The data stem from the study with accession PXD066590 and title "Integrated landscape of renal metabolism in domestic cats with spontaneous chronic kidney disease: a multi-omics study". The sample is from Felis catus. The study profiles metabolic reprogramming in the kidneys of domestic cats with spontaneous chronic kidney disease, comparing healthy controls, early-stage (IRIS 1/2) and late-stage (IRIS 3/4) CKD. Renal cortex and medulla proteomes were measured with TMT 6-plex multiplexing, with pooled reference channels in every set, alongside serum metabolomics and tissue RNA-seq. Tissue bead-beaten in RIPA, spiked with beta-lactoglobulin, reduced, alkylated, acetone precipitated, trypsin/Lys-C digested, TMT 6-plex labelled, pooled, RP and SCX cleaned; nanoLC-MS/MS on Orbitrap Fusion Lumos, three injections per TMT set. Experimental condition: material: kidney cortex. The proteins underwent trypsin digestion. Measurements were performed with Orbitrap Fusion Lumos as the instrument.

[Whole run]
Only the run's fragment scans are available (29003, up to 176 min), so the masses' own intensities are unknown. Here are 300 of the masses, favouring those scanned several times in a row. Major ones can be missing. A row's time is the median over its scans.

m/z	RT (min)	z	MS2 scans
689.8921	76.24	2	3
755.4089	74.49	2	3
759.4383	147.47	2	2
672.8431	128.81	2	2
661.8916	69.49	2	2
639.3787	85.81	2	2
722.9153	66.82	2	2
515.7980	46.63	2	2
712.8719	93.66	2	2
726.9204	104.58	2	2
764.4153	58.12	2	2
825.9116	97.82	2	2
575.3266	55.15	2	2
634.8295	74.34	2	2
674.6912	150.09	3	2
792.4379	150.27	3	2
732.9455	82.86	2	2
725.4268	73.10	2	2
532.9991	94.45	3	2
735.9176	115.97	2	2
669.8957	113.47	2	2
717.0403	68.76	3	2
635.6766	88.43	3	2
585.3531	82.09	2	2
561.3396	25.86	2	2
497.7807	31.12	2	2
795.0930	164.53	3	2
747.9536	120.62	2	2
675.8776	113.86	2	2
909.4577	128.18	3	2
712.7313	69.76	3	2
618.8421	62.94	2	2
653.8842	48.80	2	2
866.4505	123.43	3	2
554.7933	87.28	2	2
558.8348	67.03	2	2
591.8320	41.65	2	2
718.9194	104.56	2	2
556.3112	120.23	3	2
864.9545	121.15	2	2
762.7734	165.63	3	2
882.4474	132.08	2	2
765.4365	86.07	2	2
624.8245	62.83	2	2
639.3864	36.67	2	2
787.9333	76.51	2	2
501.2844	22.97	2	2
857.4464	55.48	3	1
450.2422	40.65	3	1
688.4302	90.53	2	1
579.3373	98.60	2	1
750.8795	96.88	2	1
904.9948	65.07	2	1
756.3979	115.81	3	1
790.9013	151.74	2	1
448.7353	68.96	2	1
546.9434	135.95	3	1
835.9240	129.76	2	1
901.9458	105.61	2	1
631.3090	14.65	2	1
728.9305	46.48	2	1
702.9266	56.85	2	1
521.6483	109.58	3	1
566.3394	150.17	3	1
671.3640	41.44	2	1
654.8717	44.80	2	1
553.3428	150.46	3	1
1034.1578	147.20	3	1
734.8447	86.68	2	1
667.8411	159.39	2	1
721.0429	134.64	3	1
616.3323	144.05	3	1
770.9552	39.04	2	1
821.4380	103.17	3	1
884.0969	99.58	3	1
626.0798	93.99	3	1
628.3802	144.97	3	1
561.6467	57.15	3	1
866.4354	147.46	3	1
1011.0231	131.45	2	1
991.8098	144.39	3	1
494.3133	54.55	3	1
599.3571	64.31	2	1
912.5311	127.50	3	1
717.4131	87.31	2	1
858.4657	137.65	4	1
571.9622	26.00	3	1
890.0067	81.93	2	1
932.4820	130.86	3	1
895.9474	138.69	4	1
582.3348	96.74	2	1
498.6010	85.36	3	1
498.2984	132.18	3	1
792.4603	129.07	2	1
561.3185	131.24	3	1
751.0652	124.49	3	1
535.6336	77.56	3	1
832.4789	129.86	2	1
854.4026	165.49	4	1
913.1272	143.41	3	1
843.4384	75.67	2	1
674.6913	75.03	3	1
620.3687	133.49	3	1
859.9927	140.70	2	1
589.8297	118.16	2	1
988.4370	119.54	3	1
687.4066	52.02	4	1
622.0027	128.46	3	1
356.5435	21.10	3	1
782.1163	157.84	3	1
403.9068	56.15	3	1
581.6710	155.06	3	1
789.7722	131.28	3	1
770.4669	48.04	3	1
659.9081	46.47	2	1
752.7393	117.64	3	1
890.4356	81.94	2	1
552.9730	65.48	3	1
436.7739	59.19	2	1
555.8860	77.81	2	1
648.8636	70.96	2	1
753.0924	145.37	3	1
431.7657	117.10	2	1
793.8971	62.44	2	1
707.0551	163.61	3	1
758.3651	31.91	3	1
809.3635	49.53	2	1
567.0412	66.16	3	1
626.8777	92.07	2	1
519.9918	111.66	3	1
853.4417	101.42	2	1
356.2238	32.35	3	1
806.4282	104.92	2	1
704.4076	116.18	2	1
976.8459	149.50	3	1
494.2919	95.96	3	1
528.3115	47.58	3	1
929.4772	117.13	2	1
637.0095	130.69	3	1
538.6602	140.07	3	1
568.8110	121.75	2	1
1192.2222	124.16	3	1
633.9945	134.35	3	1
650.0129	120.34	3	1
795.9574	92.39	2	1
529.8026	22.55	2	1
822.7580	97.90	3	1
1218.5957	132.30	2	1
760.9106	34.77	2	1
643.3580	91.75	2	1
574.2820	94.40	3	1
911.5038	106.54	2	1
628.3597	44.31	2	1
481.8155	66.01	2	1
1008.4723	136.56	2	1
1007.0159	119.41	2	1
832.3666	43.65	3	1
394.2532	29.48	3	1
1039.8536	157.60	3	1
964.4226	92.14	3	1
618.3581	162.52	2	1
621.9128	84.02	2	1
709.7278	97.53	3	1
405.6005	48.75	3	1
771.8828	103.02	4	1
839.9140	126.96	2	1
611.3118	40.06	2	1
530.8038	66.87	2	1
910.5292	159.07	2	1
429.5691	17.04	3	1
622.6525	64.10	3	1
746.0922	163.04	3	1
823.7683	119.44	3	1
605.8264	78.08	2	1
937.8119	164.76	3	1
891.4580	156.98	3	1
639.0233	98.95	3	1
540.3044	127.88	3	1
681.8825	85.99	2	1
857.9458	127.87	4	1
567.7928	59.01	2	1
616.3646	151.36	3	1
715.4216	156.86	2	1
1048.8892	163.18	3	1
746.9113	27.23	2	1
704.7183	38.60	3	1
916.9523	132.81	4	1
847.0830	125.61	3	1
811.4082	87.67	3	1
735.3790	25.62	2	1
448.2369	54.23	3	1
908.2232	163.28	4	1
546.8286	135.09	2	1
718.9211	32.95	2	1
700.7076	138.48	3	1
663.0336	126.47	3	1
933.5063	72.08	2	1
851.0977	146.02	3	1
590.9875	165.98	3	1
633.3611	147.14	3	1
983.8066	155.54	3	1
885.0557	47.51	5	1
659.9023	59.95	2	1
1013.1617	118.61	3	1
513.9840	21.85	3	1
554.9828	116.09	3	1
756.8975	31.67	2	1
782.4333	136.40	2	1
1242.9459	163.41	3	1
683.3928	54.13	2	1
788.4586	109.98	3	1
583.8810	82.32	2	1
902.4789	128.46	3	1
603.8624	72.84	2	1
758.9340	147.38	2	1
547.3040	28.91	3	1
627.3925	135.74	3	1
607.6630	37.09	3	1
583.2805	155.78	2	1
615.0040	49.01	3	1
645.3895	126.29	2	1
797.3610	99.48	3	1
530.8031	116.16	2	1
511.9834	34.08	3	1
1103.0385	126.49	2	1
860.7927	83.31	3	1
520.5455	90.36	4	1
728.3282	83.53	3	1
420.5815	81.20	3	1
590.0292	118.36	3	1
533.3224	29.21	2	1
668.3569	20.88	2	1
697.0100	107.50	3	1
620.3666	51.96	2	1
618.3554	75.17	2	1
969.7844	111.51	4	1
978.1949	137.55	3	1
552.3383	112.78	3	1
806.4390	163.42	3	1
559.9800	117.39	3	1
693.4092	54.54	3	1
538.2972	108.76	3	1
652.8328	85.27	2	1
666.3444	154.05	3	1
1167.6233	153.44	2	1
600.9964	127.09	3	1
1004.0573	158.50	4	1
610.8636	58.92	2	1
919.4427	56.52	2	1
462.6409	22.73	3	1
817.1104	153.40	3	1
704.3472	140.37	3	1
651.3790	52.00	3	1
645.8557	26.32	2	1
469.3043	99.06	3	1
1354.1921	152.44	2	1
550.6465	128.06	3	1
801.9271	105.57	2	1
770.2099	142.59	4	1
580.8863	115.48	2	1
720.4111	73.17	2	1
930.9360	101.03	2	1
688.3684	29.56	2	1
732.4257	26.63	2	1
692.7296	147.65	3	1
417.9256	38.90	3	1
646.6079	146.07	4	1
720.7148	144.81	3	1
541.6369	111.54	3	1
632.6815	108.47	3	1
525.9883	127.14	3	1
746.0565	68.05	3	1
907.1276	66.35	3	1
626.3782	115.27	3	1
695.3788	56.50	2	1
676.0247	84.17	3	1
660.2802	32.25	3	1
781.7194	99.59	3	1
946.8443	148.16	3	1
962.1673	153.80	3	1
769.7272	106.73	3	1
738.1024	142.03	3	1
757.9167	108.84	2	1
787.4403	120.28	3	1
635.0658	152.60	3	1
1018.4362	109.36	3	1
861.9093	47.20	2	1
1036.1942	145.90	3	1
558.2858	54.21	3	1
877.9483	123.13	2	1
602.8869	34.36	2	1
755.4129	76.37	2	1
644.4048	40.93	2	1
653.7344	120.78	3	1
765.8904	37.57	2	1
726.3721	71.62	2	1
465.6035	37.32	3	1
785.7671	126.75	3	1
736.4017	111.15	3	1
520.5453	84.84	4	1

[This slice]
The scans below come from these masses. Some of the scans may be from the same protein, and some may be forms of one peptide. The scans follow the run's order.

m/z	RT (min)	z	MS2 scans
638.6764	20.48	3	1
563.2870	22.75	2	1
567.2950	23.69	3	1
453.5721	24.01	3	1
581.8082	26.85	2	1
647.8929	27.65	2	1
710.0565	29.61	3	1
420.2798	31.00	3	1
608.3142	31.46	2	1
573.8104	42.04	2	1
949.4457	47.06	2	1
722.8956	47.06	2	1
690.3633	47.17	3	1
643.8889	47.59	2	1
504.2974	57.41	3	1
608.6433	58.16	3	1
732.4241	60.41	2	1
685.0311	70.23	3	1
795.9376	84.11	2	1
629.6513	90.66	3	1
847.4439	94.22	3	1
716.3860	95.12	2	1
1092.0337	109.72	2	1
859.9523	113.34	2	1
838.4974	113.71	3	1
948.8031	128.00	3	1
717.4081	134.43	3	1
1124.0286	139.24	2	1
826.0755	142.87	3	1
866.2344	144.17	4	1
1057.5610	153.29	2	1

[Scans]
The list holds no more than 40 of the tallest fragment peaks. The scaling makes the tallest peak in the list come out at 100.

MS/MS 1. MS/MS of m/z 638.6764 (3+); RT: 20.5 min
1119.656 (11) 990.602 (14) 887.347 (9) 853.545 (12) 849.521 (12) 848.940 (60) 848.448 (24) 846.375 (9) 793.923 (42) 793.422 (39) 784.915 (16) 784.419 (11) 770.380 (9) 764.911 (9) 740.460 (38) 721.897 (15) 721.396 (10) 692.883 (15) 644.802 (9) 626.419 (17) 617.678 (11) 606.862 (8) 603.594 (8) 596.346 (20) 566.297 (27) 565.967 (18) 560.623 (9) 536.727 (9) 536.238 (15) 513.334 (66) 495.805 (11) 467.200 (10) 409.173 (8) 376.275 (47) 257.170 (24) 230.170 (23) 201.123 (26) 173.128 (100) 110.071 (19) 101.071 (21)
Sequence: TVQGSGHQEHINIHK[TMT6plex]
Probability: 0.99
Annotation: y1 376.275; y2 513.334; y2 2+ 257.170; y3 626.419; y4 740.460; y5 853.545; y6 990.602; y6 2+ 495.805; y9 2+ 692.883; y10 2+ 721.396; y11 2+ 764.911; y12 2+ 793.422; b2 201.123; b12 2+ 644.802; y12-H2O 2+ 784.419; y12-NH3 2+ 784.915; y13-H2O 2+ 848.448; y13-NH3 2+ 848.940; a2 173.128; immonium Q 101.071; immonium H 110.071; tag ion 230.170; y10 2+ 13C 721.897; y12 2+ 13C 793.923

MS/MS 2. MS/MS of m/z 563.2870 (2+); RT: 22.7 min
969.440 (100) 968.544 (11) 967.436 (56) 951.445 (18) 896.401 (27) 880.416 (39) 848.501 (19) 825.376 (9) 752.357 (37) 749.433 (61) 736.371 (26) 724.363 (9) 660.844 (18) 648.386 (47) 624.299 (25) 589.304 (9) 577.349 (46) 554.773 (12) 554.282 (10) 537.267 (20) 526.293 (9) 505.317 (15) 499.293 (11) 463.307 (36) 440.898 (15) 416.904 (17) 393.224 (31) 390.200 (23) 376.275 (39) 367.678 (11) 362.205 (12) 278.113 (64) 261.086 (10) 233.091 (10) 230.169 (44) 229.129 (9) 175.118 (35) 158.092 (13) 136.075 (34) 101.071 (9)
Sequence: [TMT6plex]-C[Carbamidomethyl]FSQQAR
Probability: 0.99
Annotation: y1 175.118; y5 589.304; y6 736.371; b1 390.200; b2 537.267; b3 624.299; b4 752.357; b5 880.416; b6 951.445; y1-NH3 158.092; y2-NH3 229.129; a1 362.205; a4 724.363; precursor-H2O 2+ 554.282; precursor-NH3 2+ 554.773; immonium Q 101.071; tag ion 230.169

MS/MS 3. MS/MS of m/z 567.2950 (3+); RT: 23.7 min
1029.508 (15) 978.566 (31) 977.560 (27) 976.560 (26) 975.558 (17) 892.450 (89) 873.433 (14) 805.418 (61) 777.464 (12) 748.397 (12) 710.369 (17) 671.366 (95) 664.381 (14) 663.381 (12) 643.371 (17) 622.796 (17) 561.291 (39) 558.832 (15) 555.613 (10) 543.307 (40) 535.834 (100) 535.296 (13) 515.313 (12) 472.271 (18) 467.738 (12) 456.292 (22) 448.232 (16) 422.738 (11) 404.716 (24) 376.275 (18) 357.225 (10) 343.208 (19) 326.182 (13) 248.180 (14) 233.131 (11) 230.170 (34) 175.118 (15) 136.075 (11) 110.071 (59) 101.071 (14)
Sequence: [TMT6plex]-GQGAQHSGYEIPAR
Probability: 0.99
Annotation: y1 175.118; y3 343.208; y4 456.292; y6 748.397; y7 805.418; y8 892.450; y9 1029.508; b3 472.271; b4 543.307; b5 671.366; b6 2+ 404.716; b7 2+ 448.232; b10 2+ 622.796; y3-NH3 326.182; b8-H2O 2+ 467.738; a4 515.313; a5 643.371; precursor-H2O 3+ 561.291; immonium Q 101.071; immonium H 110.071; immonium Y 136.075; tag ion 230.170

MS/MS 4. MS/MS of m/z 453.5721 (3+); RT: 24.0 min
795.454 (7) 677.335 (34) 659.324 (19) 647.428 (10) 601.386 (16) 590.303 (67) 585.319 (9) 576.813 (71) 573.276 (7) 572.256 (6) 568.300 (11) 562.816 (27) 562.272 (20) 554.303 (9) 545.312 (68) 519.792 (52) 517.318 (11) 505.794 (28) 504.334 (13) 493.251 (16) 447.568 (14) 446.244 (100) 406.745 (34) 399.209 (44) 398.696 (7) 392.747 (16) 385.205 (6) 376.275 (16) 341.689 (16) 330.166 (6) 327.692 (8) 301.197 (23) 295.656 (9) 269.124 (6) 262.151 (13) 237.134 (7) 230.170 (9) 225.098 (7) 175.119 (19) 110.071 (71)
Sequence: [TMT6plex]-TDVHSPGNFR
Probability: 0.99
Annotation: y1 175.119; y4 493.251; y5 590.303; y5 2+ 295.656; y6 677.335; b2 446.244; b3 545.312; b4 2+ 341.689; b5 2+ 385.205; y5-NH3 573.276; y6-H2O 659.324; y6-H2O 2+ 330.166; y7-H2O 2+ 398.696; a3 517.318; precursor-H2O 3+ 447.568; int HS 225.098; int VH 237.134; int PGN 269.124; immonium H 110.071; tag ion 230.170

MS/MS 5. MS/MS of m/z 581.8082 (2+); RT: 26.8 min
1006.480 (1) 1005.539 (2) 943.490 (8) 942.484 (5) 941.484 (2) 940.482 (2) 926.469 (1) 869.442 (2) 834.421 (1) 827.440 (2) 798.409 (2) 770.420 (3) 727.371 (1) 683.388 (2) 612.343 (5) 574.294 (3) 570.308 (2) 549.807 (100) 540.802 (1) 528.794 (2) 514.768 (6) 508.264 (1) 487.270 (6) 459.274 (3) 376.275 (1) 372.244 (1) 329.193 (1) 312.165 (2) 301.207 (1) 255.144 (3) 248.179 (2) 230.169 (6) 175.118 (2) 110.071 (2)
Sequence: [TMT6plex]-AADM[Oxidation]LSGPR
Probability: 0.90
Annotation: y1 175.118; y3 329.193; b1 301.207; b2 372.244; b3 487.270; b6 834.421; y2-NH3 255.144; y3-NH3 312.165; y6-CH4SO 612.343; y7-CH4SO 727.371; y8-CH4SO 798.409; b4-CH4SO 570.308; b5-CH4SO 683.388; b6-CH4SO 770.420; b7-CH4SO 827.440; a3 459.274; precursor-CH4SO 2+ 549.807; tag ion 230.169

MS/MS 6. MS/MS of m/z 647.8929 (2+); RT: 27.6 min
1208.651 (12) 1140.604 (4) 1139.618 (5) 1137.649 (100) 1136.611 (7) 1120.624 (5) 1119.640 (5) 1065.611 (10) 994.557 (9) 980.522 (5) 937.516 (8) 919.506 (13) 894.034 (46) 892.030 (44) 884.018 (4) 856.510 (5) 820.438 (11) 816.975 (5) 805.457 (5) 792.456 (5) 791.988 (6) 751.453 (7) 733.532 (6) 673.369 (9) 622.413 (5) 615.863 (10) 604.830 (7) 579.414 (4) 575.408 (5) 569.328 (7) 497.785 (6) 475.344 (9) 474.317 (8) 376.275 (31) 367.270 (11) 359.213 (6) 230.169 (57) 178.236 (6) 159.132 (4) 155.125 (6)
Sequence: [TMT6plex]-KGEEFVK[TMT6plex]
Probability: 0.50
Runners-up: K[TMT6plex]GEEFVK[TMT6plex] (prob. 0.35)
Annotation (top candidate): y1 376.275; y2 475.344; y3 622.413; y4 751.453; y6 937.516; b4 673.369; b5 820.438; b6 919.506; tag ion 230.169

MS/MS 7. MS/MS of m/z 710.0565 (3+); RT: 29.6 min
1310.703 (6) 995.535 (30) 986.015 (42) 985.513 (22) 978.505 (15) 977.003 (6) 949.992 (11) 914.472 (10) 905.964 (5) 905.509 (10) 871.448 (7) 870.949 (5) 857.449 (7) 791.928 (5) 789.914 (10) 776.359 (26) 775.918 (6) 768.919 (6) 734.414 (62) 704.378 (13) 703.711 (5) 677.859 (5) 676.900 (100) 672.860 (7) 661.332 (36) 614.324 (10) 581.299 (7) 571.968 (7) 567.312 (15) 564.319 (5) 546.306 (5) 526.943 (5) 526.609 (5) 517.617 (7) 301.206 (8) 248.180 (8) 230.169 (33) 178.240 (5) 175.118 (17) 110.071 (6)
Sequence: [TMT6plex]-ASGTN[Deamidated]DK[TMT6plex]PGGPHYVLR
Probability: 0.99
Annotation: y1 175.118; y9 995.535; y10 2+ 676.900; y11 2+ 734.414; y12 2+ 791.928; y15 2+ 914.472; b1 301.206; b4 546.306; b5 661.332; b6 776.359; b7 2+ 567.312; b10 2+ 672.860; b12 2+ 789.914; b13 2+ 871.448; y9-NH3 978.505; y15-NH3 2+ 905.964; precursor-NH3 3+ 704.378; immonium H 110.071; tag ion 230.169

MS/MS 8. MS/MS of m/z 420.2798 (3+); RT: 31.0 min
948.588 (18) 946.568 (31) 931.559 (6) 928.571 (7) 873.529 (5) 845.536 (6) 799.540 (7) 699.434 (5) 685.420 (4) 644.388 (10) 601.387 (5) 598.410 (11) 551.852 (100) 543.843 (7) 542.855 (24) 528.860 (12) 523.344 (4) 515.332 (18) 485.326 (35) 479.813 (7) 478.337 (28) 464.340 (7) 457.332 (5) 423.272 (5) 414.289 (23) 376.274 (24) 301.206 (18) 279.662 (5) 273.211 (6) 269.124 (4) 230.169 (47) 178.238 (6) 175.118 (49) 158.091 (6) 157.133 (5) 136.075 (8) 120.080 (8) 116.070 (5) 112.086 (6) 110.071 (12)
Sequence: [TMT6plex]-ALAIK[TMT6plex]ER
Probability: 0.99
Annotation: y1 175.118; y5 845.536; y5 2+ 423.272; y6 2+ 479.813; b1 301.206; b2 414.289; b3 485.326; b4 598.410; b5 2+ 478.337; b6 2+ 542.855; y1-NH3 158.091; y3-NH3 644.388; a1 273.211; a3 457.332; immonium R-NH3 112.086; tag ion 230.169

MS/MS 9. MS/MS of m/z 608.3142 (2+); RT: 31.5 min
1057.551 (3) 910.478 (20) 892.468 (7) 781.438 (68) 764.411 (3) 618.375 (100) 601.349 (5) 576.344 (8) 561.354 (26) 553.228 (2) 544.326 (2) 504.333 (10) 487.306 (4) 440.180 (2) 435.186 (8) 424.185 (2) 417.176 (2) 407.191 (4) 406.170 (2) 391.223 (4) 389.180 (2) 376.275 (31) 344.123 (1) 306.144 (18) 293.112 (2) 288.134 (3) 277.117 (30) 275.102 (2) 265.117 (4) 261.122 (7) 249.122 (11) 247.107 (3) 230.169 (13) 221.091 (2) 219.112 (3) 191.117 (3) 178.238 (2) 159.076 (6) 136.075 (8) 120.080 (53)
Sequence: SAFEYGGQK[TMT6plex]
Probability: 0.99
Annotation: y1 376.275; y2 504.333; y3 561.354; y4 618.375; y5 781.438; y5 2+ 391.223; y6 910.478; y7 1057.551; b2 159.076; b3 306.144; b4 435.186; y2-NH3 487.306; y3-NH3 544.326; y4-NH3 601.349; y5-NH3 764.411; y6-H2O 892.468; b3-H2O 288.134; b4-H2O 417.176; a4 407.191; int AF-CO 191.117; int AF 219.112; int YG 221.091; int FE-CO 249.122; int EY-CO 265.117; int EY-H2O 275.102; int FE 277.117; int EY 293.112; int YGGQ 406.170; int FEY 440.180; immonium F 120.080; immonium Y 136.075; tag ion 230.169

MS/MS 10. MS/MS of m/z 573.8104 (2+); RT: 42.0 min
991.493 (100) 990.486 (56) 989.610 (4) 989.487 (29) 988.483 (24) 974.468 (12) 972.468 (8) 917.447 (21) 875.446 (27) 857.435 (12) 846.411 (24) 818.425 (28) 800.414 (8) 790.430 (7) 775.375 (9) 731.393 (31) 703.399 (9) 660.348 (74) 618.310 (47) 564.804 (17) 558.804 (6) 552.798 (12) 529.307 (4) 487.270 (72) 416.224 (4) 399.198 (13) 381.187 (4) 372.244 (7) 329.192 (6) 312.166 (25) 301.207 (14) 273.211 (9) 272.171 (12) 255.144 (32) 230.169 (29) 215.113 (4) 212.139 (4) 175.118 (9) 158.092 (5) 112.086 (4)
Relative to scan 5, this peptide measures about 16.00 Da lighter. Shared peaks include scan 5's b1, b2, b3, y1 and y3. Moved by the same mass: scan 5's b6 to 818.425.
Sequence: [TMT6plex]-AADMLSGPR
Probability: 0.99
Annotation: y1 175.118; y2 272.171; y3 329.192; y4 416.224; y5 529.307; y6 660.348; y7 775.375; y8 846.411; b1 301.207; b2 372.244; b3 487.270; b4 618.310; b5 731.393; b6 818.425; b7 875.446; y1-NH3 158.092; y2-NH3 255.144; y3-NH3 312.166; y4-NH3 399.198; b6-H2O 800.414; b7-H2O 857.435; a1 273.211; a5 703.399; a6 790.430; precursor-H2O 2+ 564.804; immonium R-NH3 112.086; tag ion 230.169

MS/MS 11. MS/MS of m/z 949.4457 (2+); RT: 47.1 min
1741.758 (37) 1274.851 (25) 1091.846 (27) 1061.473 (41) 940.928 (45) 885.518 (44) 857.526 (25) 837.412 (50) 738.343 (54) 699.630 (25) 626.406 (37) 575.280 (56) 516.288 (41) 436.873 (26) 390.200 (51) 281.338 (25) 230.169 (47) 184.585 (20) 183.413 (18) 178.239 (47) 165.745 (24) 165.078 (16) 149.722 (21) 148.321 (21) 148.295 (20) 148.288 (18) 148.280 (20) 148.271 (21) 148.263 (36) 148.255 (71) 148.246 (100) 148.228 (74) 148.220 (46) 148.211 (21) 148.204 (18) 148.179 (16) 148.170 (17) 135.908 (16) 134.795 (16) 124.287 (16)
Sequence: [TMT6plex]-C[Carbamidomethyl]ANYVNGNMENAVGR
Probability: 0.90
Annotation: y5 516.288; y10 1061.473; b1 390.200; b3 575.280; b4 738.343; b5 837.412; precursor-NH3 2+ 940.928; tag ion 230.169

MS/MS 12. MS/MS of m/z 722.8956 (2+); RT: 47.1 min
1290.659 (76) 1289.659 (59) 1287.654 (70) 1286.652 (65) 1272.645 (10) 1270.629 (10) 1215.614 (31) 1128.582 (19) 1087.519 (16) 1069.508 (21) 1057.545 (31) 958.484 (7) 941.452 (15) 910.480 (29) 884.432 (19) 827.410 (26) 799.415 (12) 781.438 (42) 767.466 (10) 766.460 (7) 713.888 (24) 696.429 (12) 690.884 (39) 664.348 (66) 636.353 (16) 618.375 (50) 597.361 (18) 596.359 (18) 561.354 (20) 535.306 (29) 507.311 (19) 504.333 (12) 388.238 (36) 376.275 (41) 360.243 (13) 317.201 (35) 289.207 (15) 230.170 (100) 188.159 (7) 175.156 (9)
Compared with scan 9, the neutral mass is about 229.16 Da heavier. Shared peaks include that scan's y1, y2, y3, y4, y5, y6 and y7. Shifted by that mass: scan 9's b2 to 388.238, b3 to 535.306, b4 to 664.348.
Sequence: [TMT6plex]-SAFEYGGQK[TMT6plex]
Probability: 0.99
Annotation: y1 376.275; y2 504.333; y3 561.354; y4 618.375; y5 781.438; y6 910.480; y7 1057.545; y8 1128.582; b1 317.201; b2 388.238; b3 535.306; b4 664.348; b5 827.410; b6 884.432; b7 941.452; b8 1069.508; a1 289.207; a2 360.243; a3 507.311; a4 636.353; a5 799.415; precursor-H2O 2+ 713.888; tag ion 230.170

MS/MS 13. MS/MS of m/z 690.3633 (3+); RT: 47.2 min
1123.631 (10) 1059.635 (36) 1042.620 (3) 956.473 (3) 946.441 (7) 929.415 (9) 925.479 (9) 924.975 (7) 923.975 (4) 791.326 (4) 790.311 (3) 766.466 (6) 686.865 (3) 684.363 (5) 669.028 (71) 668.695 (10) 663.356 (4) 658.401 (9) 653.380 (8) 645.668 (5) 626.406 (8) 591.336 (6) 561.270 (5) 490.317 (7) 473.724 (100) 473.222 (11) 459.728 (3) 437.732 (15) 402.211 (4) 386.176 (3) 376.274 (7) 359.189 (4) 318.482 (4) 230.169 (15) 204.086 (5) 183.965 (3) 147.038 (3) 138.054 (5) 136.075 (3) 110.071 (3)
Sequence: [TMT6plex]-SEDRNDPM[Oxidation]LLYNK[TMT6plex]
Probability: 0.99
Annotation: y1 376.274; y2 490.317; y3 653.380; y4 766.466; y7 1123.631; b3 561.270; b4 2+ 359.189; b6 946.441; b6 2+ 473.724; y7-CH4SO 1059.635; b6-NH3 929.415; precursor-CH4SO 3+ 669.028; precursor-H2O 3+ 684.363; int DRN 386.176; immonium Y 136.075; tag ion 230.169

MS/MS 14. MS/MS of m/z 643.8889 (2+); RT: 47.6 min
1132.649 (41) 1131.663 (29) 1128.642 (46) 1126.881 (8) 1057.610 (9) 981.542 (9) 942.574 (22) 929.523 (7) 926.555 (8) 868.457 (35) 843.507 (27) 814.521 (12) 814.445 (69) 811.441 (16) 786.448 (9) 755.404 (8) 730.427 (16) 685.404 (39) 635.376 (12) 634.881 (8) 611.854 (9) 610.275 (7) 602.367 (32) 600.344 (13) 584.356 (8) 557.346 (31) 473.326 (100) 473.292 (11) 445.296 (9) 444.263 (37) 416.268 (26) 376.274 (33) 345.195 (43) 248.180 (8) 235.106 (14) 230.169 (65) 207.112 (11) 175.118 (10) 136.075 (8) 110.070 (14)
Sequence: [TMT6plex]-DVLQEPK[TMT6plex]
Probability: 0.99
Annotation: y1 376.274; y2 473.326; y3 602.367; y4 730.427; y5 843.507; y6 942.574; b1 345.195; b2 444.263; b3 557.346; b4 685.404; b5 814.445; y3-H2O 584.356; a2 416.268; a5 786.448; precursor-H2O 2+ 634.881; precursor-NH3 2+ 635.376; tag ion 230.169

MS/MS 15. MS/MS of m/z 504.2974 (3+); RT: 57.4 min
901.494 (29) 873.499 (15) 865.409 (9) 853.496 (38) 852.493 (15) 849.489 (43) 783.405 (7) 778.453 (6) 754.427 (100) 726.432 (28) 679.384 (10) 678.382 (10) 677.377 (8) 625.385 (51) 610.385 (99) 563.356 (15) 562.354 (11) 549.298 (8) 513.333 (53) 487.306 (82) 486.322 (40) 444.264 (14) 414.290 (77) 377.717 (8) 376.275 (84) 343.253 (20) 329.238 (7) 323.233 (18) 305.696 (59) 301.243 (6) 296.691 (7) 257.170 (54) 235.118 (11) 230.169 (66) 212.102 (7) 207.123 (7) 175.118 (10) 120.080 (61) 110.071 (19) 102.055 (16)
Sequence: [TMT6plex]-LAPNEFPHK[TMT6plex]
Probability: 0.99
Annotation: y1 376.275; y2 513.333; y2 2+ 257.170; y3 610.385; y3 2+ 305.696; y7 2+ 549.298; b1 343.253; b2 414.290; b4 625.385; b5 754.427; b6 901.494; a5 726.432; a6 873.499; int PH-CO 207.123; int PN 212.102; int PH 235.118; immonium E 102.055; immonium H 110.071; immonium F 120.080; tag ion 230.169

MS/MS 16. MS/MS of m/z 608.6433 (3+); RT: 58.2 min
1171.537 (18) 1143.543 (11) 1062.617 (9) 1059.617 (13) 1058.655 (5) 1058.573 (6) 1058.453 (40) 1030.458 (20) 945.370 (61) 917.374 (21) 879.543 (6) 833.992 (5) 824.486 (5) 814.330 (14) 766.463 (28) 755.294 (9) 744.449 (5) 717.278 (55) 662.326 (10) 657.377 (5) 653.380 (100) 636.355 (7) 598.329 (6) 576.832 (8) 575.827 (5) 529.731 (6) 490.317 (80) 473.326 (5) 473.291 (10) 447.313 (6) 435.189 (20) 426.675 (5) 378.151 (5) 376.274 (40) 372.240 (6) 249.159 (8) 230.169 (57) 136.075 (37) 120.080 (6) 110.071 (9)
Against scan 13, the neutral mass is about 245.16 Da lighter. Shared peaks include that scan's y1, y2, y3 and y4.
Sequence: SEDRNDPMLLYNK[TMT6plex]
Probability: 0.99
Annotation: y1 376.274; y2 490.317; y3 653.380; y4 766.463; y5 879.543; b6 717.278; b7 814.330; b8 945.370; b9 1058.453; b9 2+ 529.731; b10 1171.537; y2-NH3 473.291; y3-NH3 636.355; a8 917.374; a9 1030.458; a10 1143.543; immonium Y 136.075; tag ion 230.169

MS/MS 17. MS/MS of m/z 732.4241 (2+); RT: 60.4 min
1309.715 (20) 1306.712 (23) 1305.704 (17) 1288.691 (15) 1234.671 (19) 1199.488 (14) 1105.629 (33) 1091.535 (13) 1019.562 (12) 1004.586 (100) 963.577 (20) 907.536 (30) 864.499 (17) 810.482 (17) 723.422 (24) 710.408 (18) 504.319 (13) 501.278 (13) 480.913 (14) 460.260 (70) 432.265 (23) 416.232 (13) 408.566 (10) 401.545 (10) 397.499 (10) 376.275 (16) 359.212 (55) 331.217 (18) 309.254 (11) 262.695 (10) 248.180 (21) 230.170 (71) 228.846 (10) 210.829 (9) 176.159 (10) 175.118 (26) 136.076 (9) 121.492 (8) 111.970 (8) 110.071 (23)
Sequence: [TMT6plex]-ETPPPLVPSAAR
Probability: 0.99
Annotation: y1 175.118; y5 501.278; y8 810.482; y9 907.536; y10 1004.586; y11 1105.629; b1 359.212; b2 460.260; b6 864.499; b7 963.577; a1 331.217; a2 432.265; precursor-H2O 2+ 723.422; int PPPLV 504.319; tag ion 230.170

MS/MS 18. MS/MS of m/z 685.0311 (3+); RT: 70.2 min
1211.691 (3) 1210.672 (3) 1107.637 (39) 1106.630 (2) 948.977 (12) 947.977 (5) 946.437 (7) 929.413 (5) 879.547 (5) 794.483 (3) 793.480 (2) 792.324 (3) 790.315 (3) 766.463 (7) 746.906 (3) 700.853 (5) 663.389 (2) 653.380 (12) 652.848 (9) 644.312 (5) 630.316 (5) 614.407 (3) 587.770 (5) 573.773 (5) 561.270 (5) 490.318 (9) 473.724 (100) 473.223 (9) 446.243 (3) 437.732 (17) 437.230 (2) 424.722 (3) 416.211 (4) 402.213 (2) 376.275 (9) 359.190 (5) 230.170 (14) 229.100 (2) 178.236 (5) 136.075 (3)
Relative to scan 16, this peptide measures about 229.16 Da heavier. The peaks in common include that scan's y1, y2, y3, y4 and y5. Moved by the same mass, divided by the ion's charge: scan 16's b6 to 946.437, b9 2+ to 644.312.
Sequence: [TMT6plex]-SEDRNDPMLLYNK[TMT6plex]
Probability: 0.99
Annotation: y1 376.275; y2 490.318; y3 653.380; y4 766.463; y5 879.547; y7 1107.637; y10 2+ 746.906; b2 446.243; b3 561.270; b4 2+ 359.190; b5 2+ 416.211; b6 946.437; b6 2+ 473.724; b8 2+ 587.770; b9 2+ 644.312; b10 2+ 700.853; b6-NH3 929.413; int PM 229.100; immonium Y 136.075; tag ion 230.170

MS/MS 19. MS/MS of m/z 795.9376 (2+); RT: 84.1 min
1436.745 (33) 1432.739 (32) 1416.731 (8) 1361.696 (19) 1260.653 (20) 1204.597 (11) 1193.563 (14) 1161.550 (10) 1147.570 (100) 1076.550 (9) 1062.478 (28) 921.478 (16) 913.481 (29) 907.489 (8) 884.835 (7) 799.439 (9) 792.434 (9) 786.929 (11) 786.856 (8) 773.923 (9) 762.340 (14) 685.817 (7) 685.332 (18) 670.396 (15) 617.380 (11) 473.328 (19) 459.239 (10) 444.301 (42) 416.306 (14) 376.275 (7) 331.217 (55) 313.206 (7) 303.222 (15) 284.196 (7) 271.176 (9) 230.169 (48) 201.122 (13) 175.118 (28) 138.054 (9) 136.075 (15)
Sequence: [TMT6plex]-TLPEENYQVLR
Probability: 0.99
Annotation: y1 175.118; y6 792.434; y7 921.478; y9 1147.570; y10 1260.653; b1 331.217; b2 444.301; b4 670.396; b5 799.439; b6 913.481; b7 1076.550; b8 1204.597; y2-NH3 271.176; a1 303.222; a2 416.306; precursor-H2O 2+ 786.929; immonium Y 136.075; tag ion 230.169

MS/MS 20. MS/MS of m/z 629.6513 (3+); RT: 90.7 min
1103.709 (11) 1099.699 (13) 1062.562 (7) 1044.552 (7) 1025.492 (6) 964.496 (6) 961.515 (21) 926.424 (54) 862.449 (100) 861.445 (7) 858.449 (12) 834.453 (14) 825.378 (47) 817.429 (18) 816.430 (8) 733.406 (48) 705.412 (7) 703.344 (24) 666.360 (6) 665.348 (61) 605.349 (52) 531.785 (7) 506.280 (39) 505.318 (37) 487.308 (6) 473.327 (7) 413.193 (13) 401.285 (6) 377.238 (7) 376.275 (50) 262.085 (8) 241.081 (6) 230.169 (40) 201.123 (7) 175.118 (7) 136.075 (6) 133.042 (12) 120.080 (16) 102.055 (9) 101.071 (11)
Sequence: [TMT6plex]-FEVQEVTC[Carbamidomethyl]C[Carbamidomethyl]EK[TMT6plex]
Probability: 0.99
Annotation: y1 376.275; y2 505.318; y3 665.348; y4 825.378; y4 2+ 413.193; y5 926.424; y6 1025.492; b1 377.238; b2 506.280; b3 605.349; b4 733.406; b5 862.449; b6 961.515; b7 1062.562; y2-H2O 487.308; b7-H2O 1044.552; a4 705.412; a5 834.453; int VT 201.123; int TC[Carbamidomethyl] 262.085; immonium Q 101.071; immonium E 102.055; immonium F 120.080; immonium C(cam) 133.042; tag ion 230.169

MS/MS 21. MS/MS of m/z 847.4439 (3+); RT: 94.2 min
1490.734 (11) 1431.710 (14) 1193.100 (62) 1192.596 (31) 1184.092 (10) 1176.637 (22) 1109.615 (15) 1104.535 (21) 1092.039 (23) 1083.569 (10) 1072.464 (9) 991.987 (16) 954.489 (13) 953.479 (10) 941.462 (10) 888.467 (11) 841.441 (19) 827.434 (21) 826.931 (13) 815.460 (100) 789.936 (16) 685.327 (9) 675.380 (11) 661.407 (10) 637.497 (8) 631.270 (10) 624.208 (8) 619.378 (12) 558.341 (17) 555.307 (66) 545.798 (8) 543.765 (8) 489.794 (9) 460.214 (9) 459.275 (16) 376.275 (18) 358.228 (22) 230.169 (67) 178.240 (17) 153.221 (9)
Sequence: [TMT6plex]-QTVTGGDSEIVDGFNVC[Carbamidomethyl]RK[TMT6plex]
Probability: 0.90
Annotation: y1 376.275; y7 1109.615; y7 2+ 555.307; y12 2+ 826.931; y15 2+ 941.462; y16 2+ 991.987; y18 2+ 1092.039; b1 358.228; b2 459.275; b3 558.341; b7 888.467; b9 1104.535; b12 1431.710; y3-NH3 675.380; precursor-H2O 3+ 841.441; tag ion 230.169; y12 2+ 13C 827.434

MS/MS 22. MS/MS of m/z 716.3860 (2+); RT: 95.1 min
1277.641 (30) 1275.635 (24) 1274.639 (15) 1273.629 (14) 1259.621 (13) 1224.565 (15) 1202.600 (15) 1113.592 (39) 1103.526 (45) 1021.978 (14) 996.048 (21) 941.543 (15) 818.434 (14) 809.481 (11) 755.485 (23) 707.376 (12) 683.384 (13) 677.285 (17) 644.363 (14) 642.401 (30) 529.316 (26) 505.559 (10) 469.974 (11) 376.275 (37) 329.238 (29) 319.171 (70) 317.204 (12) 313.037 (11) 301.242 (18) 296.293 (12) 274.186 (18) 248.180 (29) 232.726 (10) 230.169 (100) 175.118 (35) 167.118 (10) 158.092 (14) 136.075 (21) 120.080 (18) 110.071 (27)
Sequence: [TMT6plex]-VAELLGEGDSGR
Probability: 0.99
Annotation: y1 175.118; y3 319.171; y7 677.285; y11 1103.526; b1 329.238; b3 529.316; b4 642.401; b5 755.485; b7 941.543; b9 1113.592; y1-NH3 158.092; a1 301.242; precursor-H2O 2+ 707.376; tag ion 230.169

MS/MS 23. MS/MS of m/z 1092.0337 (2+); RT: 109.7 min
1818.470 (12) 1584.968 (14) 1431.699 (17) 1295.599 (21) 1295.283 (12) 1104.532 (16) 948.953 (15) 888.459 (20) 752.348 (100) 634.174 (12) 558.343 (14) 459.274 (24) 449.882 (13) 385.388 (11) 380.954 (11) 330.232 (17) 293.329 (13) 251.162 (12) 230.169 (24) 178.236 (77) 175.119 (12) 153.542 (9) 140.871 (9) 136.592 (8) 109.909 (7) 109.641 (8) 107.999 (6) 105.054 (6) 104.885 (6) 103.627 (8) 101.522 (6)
Against scan 21, this peptide measures about 357.26 Da lighter. Shared peaks include scan 21's b2, b3, b7, b9 and b12. Moved by the same mass: scan 21's y7 to 752.348 (y6 here).
Sequence: [TMT6plex]-QTVTGGDSEIVDGFNVC[Carbamidomethyl]R
Probability: 0.90
Annotation: y1 175.119; y6 752.348; y11 1295.599; b2 459.274; b3 558.343; b7 888.459; b9 1104.532; b12 1431.699; a1 330.232; tag ion 230.169

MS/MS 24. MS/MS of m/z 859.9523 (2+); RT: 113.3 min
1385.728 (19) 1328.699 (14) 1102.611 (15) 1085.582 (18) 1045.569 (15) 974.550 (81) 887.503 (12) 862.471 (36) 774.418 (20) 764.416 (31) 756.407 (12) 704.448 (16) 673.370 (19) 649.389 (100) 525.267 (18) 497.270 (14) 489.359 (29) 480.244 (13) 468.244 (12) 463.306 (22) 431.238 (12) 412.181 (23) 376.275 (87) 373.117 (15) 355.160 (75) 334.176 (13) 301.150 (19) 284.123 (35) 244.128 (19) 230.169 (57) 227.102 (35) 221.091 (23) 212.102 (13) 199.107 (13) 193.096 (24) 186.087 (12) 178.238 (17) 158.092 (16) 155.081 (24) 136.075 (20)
Sequence: GYLGPEQLPDC[Carbamidomethyl]LK[TMT6plex]
Probability: 0.99
Annotation: y1 376.275; y2 489.359; y3 649.389; y4 764.416; y6 974.550; y7 1102.611; y9 1328.699; y10 1385.728; b2 221.091; b3 334.176; y7-NH3 1085.582; a2 193.096; int GP 155.081; int PE-CO 199.107; int PE 227.102; int GPE 284.123; int PEQ 355.160; int PDC[Carbamidomethyl] 373.117; int GPEQ 412.181; int PEQL 468.244; immonium Y 136.075; tag ion 230.169

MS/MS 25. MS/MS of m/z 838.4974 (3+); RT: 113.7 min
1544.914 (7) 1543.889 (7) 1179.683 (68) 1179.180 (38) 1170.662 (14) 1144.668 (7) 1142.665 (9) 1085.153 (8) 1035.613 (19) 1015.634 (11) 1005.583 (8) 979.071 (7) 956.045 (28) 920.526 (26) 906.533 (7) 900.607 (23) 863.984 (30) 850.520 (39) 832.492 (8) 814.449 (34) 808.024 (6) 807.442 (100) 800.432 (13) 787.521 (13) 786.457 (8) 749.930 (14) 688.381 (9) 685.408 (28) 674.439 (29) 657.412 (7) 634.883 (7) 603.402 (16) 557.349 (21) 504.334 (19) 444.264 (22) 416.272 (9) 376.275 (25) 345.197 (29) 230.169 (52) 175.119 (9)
Against scan 14, this peptide measures about 1226.71 Da heavier. Recurring here: scan 14's b1, b2, b3, b4, b5 and y1.
Sequence: [TMT6plex]-DVLQEPK[TMT6plex]TEDIIAVQK[TMT6plex]
Probability: 0.99
Annotation: y1 376.275; y2 504.334; y3 603.402; y4 674.439; y5 787.521; y6 900.607; y7 1015.634; y8 1144.668; y11 2+ 850.520; y13 2+ 979.071; y14 2+ 1035.613; y15 2+ 1085.153; b1 345.197; b2 444.264; b3 557.349; b4 685.408; b5 814.449; b7 2+ 634.883; b9 2+ 749.930; b10 2+ 807.442; b11 2+ 863.984; b12 2+ 920.526; b13 2+ 956.045; b14 2+ 1005.583; y4-NH3 657.412; y12-NH3 2+ 906.533; a2 416.272; a5 786.457; precursor-H2O 3+ 832.492; int PK[TMT6plex]TED 800.432; tag ion 230.169

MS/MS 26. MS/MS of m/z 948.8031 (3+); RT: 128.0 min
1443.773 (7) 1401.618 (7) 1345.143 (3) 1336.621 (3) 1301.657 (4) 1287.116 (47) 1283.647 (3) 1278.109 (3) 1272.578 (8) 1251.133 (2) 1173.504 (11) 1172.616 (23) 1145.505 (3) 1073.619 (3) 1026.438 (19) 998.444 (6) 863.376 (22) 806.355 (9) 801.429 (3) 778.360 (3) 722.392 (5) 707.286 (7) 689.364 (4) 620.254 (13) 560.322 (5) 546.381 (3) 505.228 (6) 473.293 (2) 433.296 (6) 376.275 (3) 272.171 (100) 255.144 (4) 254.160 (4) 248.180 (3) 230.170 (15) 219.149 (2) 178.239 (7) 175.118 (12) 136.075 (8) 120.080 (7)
Sequence: [TMT6plex]-C[Carbamidomethyl]DDSVGYFVEPC[Carbamidomethyl]IIESK[TMT6plex]DPR
Probability: 0.99
Annotation: y1 175.118; y2 272.171; y7 1073.619; y10 1443.773; y10 2+ 722.392; b2 505.228; b3 620.254; b4 707.286; b5 806.355; b6 863.376; b7 1026.438; b8 1173.504; b9 1272.578; b10 1401.618; b18 2+ 1287.116; y2-H2O 254.160; y2-NH3 255.144; b18-H2O 2+ 1278.109; a5 778.360; a7 998.444; a8 1145.505; int K[TMT6plex]D 473.293; int SK[TMT6plex]D 560.322; int ESK[TMT6plex]D 689.364; immonium F 120.080; immonium Y 136.075; tag ion 230.170

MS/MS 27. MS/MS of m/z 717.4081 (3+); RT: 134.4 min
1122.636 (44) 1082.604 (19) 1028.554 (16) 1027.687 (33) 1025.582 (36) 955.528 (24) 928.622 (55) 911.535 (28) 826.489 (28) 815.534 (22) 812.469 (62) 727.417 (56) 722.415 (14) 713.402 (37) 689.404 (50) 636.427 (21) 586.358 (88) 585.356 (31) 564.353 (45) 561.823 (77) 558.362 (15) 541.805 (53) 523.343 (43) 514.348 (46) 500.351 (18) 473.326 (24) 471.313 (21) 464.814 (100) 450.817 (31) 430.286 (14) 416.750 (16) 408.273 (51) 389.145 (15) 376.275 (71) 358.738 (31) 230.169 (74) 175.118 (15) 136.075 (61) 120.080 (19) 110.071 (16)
Sequence: [TMT6plex]-SLPEGVVNGIEVYSTK[TMT6plex]
Probability: 0.99
Annotation: y1 376.275; y3 564.353; y4 727.417; y5 826.489; y6 955.528; b2 430.286; b5 713.402; b6 812.469; b7 911.535; b8 1025.582; b9 1082.604; immonium Y 136.075; tag ion 230.169

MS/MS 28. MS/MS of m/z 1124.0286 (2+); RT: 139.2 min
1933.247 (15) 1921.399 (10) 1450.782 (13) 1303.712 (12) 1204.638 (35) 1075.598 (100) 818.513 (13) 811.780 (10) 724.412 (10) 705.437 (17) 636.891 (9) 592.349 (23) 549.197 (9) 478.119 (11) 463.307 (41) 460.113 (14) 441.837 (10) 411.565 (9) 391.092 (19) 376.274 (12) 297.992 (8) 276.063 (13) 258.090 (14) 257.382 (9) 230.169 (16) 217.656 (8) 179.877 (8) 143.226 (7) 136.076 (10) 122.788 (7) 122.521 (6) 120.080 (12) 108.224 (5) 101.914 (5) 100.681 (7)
Sequence: C[Carbamidomethyl]DDSVGYFVEPC[Carbamidomethyl]IIESK[TMT6plex]
Probability: 0.99
Annotation: y1 376.274; y2 463.307; y3 592.349; y4 705.437; y5 818.513; y7 1075.598; y8 1204.638; y9 1303.712; y10 1450.782; b2 276.063; b3 391.092; b4 478.119; b4-H2O 460.113; int PC[Carbamidomethyl] 258.090; immonium F 120.080; immonium Y 136.076; tag ion 230.169

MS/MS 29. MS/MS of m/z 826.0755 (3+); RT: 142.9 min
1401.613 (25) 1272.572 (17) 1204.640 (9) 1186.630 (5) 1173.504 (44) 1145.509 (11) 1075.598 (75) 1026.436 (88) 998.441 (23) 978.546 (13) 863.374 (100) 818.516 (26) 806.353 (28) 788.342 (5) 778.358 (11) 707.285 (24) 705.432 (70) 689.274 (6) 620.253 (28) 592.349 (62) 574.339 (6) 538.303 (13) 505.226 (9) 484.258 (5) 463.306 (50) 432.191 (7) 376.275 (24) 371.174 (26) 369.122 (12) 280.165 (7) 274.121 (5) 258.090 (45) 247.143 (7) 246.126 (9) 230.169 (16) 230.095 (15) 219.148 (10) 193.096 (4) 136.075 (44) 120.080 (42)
Against scan 28, this peptide measures about 229.16 Da heavier. The peaks in common include scan 28's y1, y2, y3, y4, y5, y7 and y8. Shifted by that mass: that scan's b2 to 505.226, b3 to 620.253, b4 to 707.285.
Sequence: [TMT6plex]-C[Carbamidomethyl]DDSVGYFVEPC[Carbamidomethyl]IIESK[TMT6plex]
Probability: 0.99
Annotation: y1 376.275; y2 463.306; y3 592.349; y4 705.432; y5 818.516; y6 978.546; y7 1075.598; y7 2+ 538.303; y8 1204.640; b2 505.226; b3 620.253; b4 707.285; b5 806.353; b6 863.374; b7 1026.436; b8 1173.504; b9 1272.572; b10 1401.613; y3-H2O 574.339; y8-H2O 1186.630; b4-H2O 689.274; b5-H2O 788.342; a5 778.358; a7 998.441; a8 1145.509; int FV-CO 219.148; int PC[Carbamidomethyl]-CO 230.095; int C[Carbamidomethyl]I-CO 246.126; int FV 247.143; int PC[Carbamidomethyl] 258.090; int C[Carbamidomethyl]I 274.121; int PC[Carbamidomethyl]I 371.174; int PC[Carbamidomethyl]II 484.258; immonium F 120.080; immonium Y 136.075; tag ion 230.169

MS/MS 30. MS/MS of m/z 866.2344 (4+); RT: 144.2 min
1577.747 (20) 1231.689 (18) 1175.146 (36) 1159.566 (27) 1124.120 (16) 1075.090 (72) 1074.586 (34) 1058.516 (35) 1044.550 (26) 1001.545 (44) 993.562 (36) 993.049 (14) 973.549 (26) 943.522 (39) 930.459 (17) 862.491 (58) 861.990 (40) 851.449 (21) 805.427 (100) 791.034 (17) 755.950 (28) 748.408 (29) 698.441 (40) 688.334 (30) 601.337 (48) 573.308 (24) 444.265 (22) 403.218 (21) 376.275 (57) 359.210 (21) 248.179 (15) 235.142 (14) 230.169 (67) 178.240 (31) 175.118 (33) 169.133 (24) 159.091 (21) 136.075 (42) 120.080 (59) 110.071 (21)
Sequence: [TMT6plex]-EEIFGPVLTVYVYPDDK[TMT6plex]YK[TMT6plex]ETLR
Probability: 0.99
Annotation: y1 175.118; y7 2+ 698.441; y8 2+ 755.950; y10 2+ 861.990; y11 2+ 943.522; y12 2+ 993.049; y13 2+ 1074.586; y14 2+ 1124.120; b1 359.210; b3 601.337; b4 748.408; b5 805.427; b7 1001.545; a7 973.549; immonium F 120.080; immonium Y 136.075; tag ion 230.169; y10 2+ 13C 862.491; y13 2+ 13C 1075.090
Further peaks fit a co-eluting peptide: [TMT6plex]-EVDDLEQWIAER [z=2] - b3 573.308; b4 688.334; b6 930.459; y8 1044.550; b7 1058.516; y9 1159.566

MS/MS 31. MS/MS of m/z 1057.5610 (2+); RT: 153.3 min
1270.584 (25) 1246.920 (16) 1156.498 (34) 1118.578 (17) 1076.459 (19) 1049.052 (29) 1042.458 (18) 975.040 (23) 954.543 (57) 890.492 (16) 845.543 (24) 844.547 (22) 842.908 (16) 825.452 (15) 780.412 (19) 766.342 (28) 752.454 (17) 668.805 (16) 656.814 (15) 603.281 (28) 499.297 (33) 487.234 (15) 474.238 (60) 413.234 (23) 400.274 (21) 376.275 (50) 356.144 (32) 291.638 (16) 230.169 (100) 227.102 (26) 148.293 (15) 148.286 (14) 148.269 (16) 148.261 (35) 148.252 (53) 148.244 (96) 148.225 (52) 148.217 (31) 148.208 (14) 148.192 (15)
Sequence: [TMT6plex]-EDEYFENIIQNLK[TMT6plex] picked at isotope +1
Probability: 0.85
Runners-up: [TMT6plex]-EDEYFENIIQ[Deamidated]NLK[TMT6plex] (prob. 0.05); [TMT6plex]-EDEYFENIIQN[Deamidated]LK[TMT6plex] (prob. 0.05)
Annotation (top candidate): y1 376.275; y5 844.547; b2 474.238; b3 603.281; b4 766.342; b6 1042.458; b7 1156.498; tag ion 230.169; y5 13C 845.543

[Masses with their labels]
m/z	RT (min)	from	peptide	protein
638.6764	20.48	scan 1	TVQGSGHQEHINIHK[TMT6plex]	CTTN
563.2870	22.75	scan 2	[TMT6plex]-C[Carbamidomethyl]FSQQAR	BBOX1
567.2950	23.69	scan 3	[TMT6plex]-GQGAQHSGYEIPAR	KLC4
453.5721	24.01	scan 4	[TMT6plex]-TDVHSPGNFR	MME
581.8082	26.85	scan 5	[TMT6plex]-AADM[Oxidation]LSGPR	ALDH4A1
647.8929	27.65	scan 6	[TMT6plex]-KGEEFVK[TMT6plex] (site uncertain)	MDH2
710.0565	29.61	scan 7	[TMT6plex]-ASGTN[Deamidated]DK[TMT6plex]PGGPHYVLR	ALDH4A1
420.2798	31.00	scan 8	[TMT6plex]-ALAIK[TMT6plex]ER	MME
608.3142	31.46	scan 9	SAFEYGGQK[TMT6plex]	ALDH4A1
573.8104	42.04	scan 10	[TMT6plex]-AADMLSGPR	ALDH4A1
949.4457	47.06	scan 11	[TMT6plex]-C[Carbamidomethyl]ANYVNGNMENAVGR	MME
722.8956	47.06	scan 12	[TMT6plex]-SAFEYGGQK[TMT6plex]	ALDH4A1
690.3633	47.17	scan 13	[TMT6plex]-SEDRNDPM[Oxidation]LLYNK[TMT6plex]	MME
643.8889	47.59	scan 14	[TMT6plex]-DVLQEPK[TMT6plex]	MME
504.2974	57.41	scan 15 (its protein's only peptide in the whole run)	[TMT6plex]-LAPNEFPHK[TMT6plex]	SNX27 (rests on one peptide)
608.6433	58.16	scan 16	SEDRNDPMLLYNK[TMT6plex]	MME
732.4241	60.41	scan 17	[TMT6plex]-ETPPPLVPSAAR	WDR77
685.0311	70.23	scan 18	[TMT6plex]-SEDRNDPMLLYNK[TMT6plex]	MME
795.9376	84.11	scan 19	[TMT6plex]-TLPEENYQVLR	ARHGAP1
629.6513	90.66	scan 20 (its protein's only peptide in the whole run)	[TMT6plex]-FEVQEVTC[Carbamidomethyl]C[Carbamidomethyl]EK[TMT6plex]	UPAR/Ly6 domain-containing protein (A0ABI7VXQ9) (rests on one peptide)
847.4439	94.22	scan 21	[TMT6plex]-QTVTGGDSEIVDGFNVC[Carbamidomethyl]RK[TMT6plex]	BBOX1
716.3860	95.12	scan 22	[TMT6plex]-VAELLGEGDSGR	KLC4
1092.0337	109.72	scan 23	[TMT6plex]-QTVTGGDSEIVDGFNVC[Carbamidomethyl]R	BBOX1
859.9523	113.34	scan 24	GYLGPEQLPDC[Carbamidomethyl]LK[TMT6plex]	MDH2
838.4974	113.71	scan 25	[TMT6plex]-DVLQEPK[TMT6plex]TEDIIAVQK[TMT6plex]	MME
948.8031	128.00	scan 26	[TMT6plex]-C[Carbamidomethyl]DDSVGYFVEPC[Carbamidomethyl]IIESK[TMT6plex]DPR	ALDH4A1
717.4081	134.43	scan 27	[TMT6plex]-SLPEGVVNGIEVYSTK[TMT6plex]	ITIH3
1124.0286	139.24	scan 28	C[Carbamidomethyl]DDSVGYFVEPC[Carbamidomethyl]IIESK[TMT6plex]	ALDH4A1
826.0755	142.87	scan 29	[TMT6plex]-C[Carbamidomethyl]DDSVGYFVEPC[Carbamidomethyl]IIESK[TMT6plex]	ALDH4A1
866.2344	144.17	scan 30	[TMT6plex]-EEIFGPVLTVYVYPDDK[TMT6plex]YK[TMT6plex]ETLR	ALDH4A1
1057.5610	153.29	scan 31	[TMT6plex]-EDEYFENIIQNLK[TMT6plex] picked at isotope +1	MME

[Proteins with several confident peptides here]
- Scans 2, 21 and 23: 3 peptides of gamma-butyrobetaine dioxygenase (BBOX1, A0ABI7XT10). These scans cover residues 95-101 and 222-240 of its 387 residues.
- Scans 3 and 22: 2 peptides of Kinesin light chain (KLC4, A0ABI8AI97). These scans cover residues 220-233 and 529-540 of its 642 residues.
- Scans 4, 8, 11, 13, 14, 16, 18, 25 and 31: 7 peptides of Neprilysin (MME, A0ABI7WS94). These scans cover residues 119-134, 289-301, 410-424, 472-478, 503-515 and 708-717 of its 749 residues.
- Scans 5, 7, 9, 10, 12, 26, 28, 29 and 30: 6 peptides of Multifunctional fusion protein (ALDH4A1, A0ABI7YPM2). These scans cover residues 131-139, 339-347, 421-440, 446-468 and 525-540 of its 607 residues.
- Scans 6 and 24: 2 peptides of Malate dehydrogenase, mitochondrial (MDH2, K0J107). These scans cover residues 79-91 and 329-335 of its 338 residues.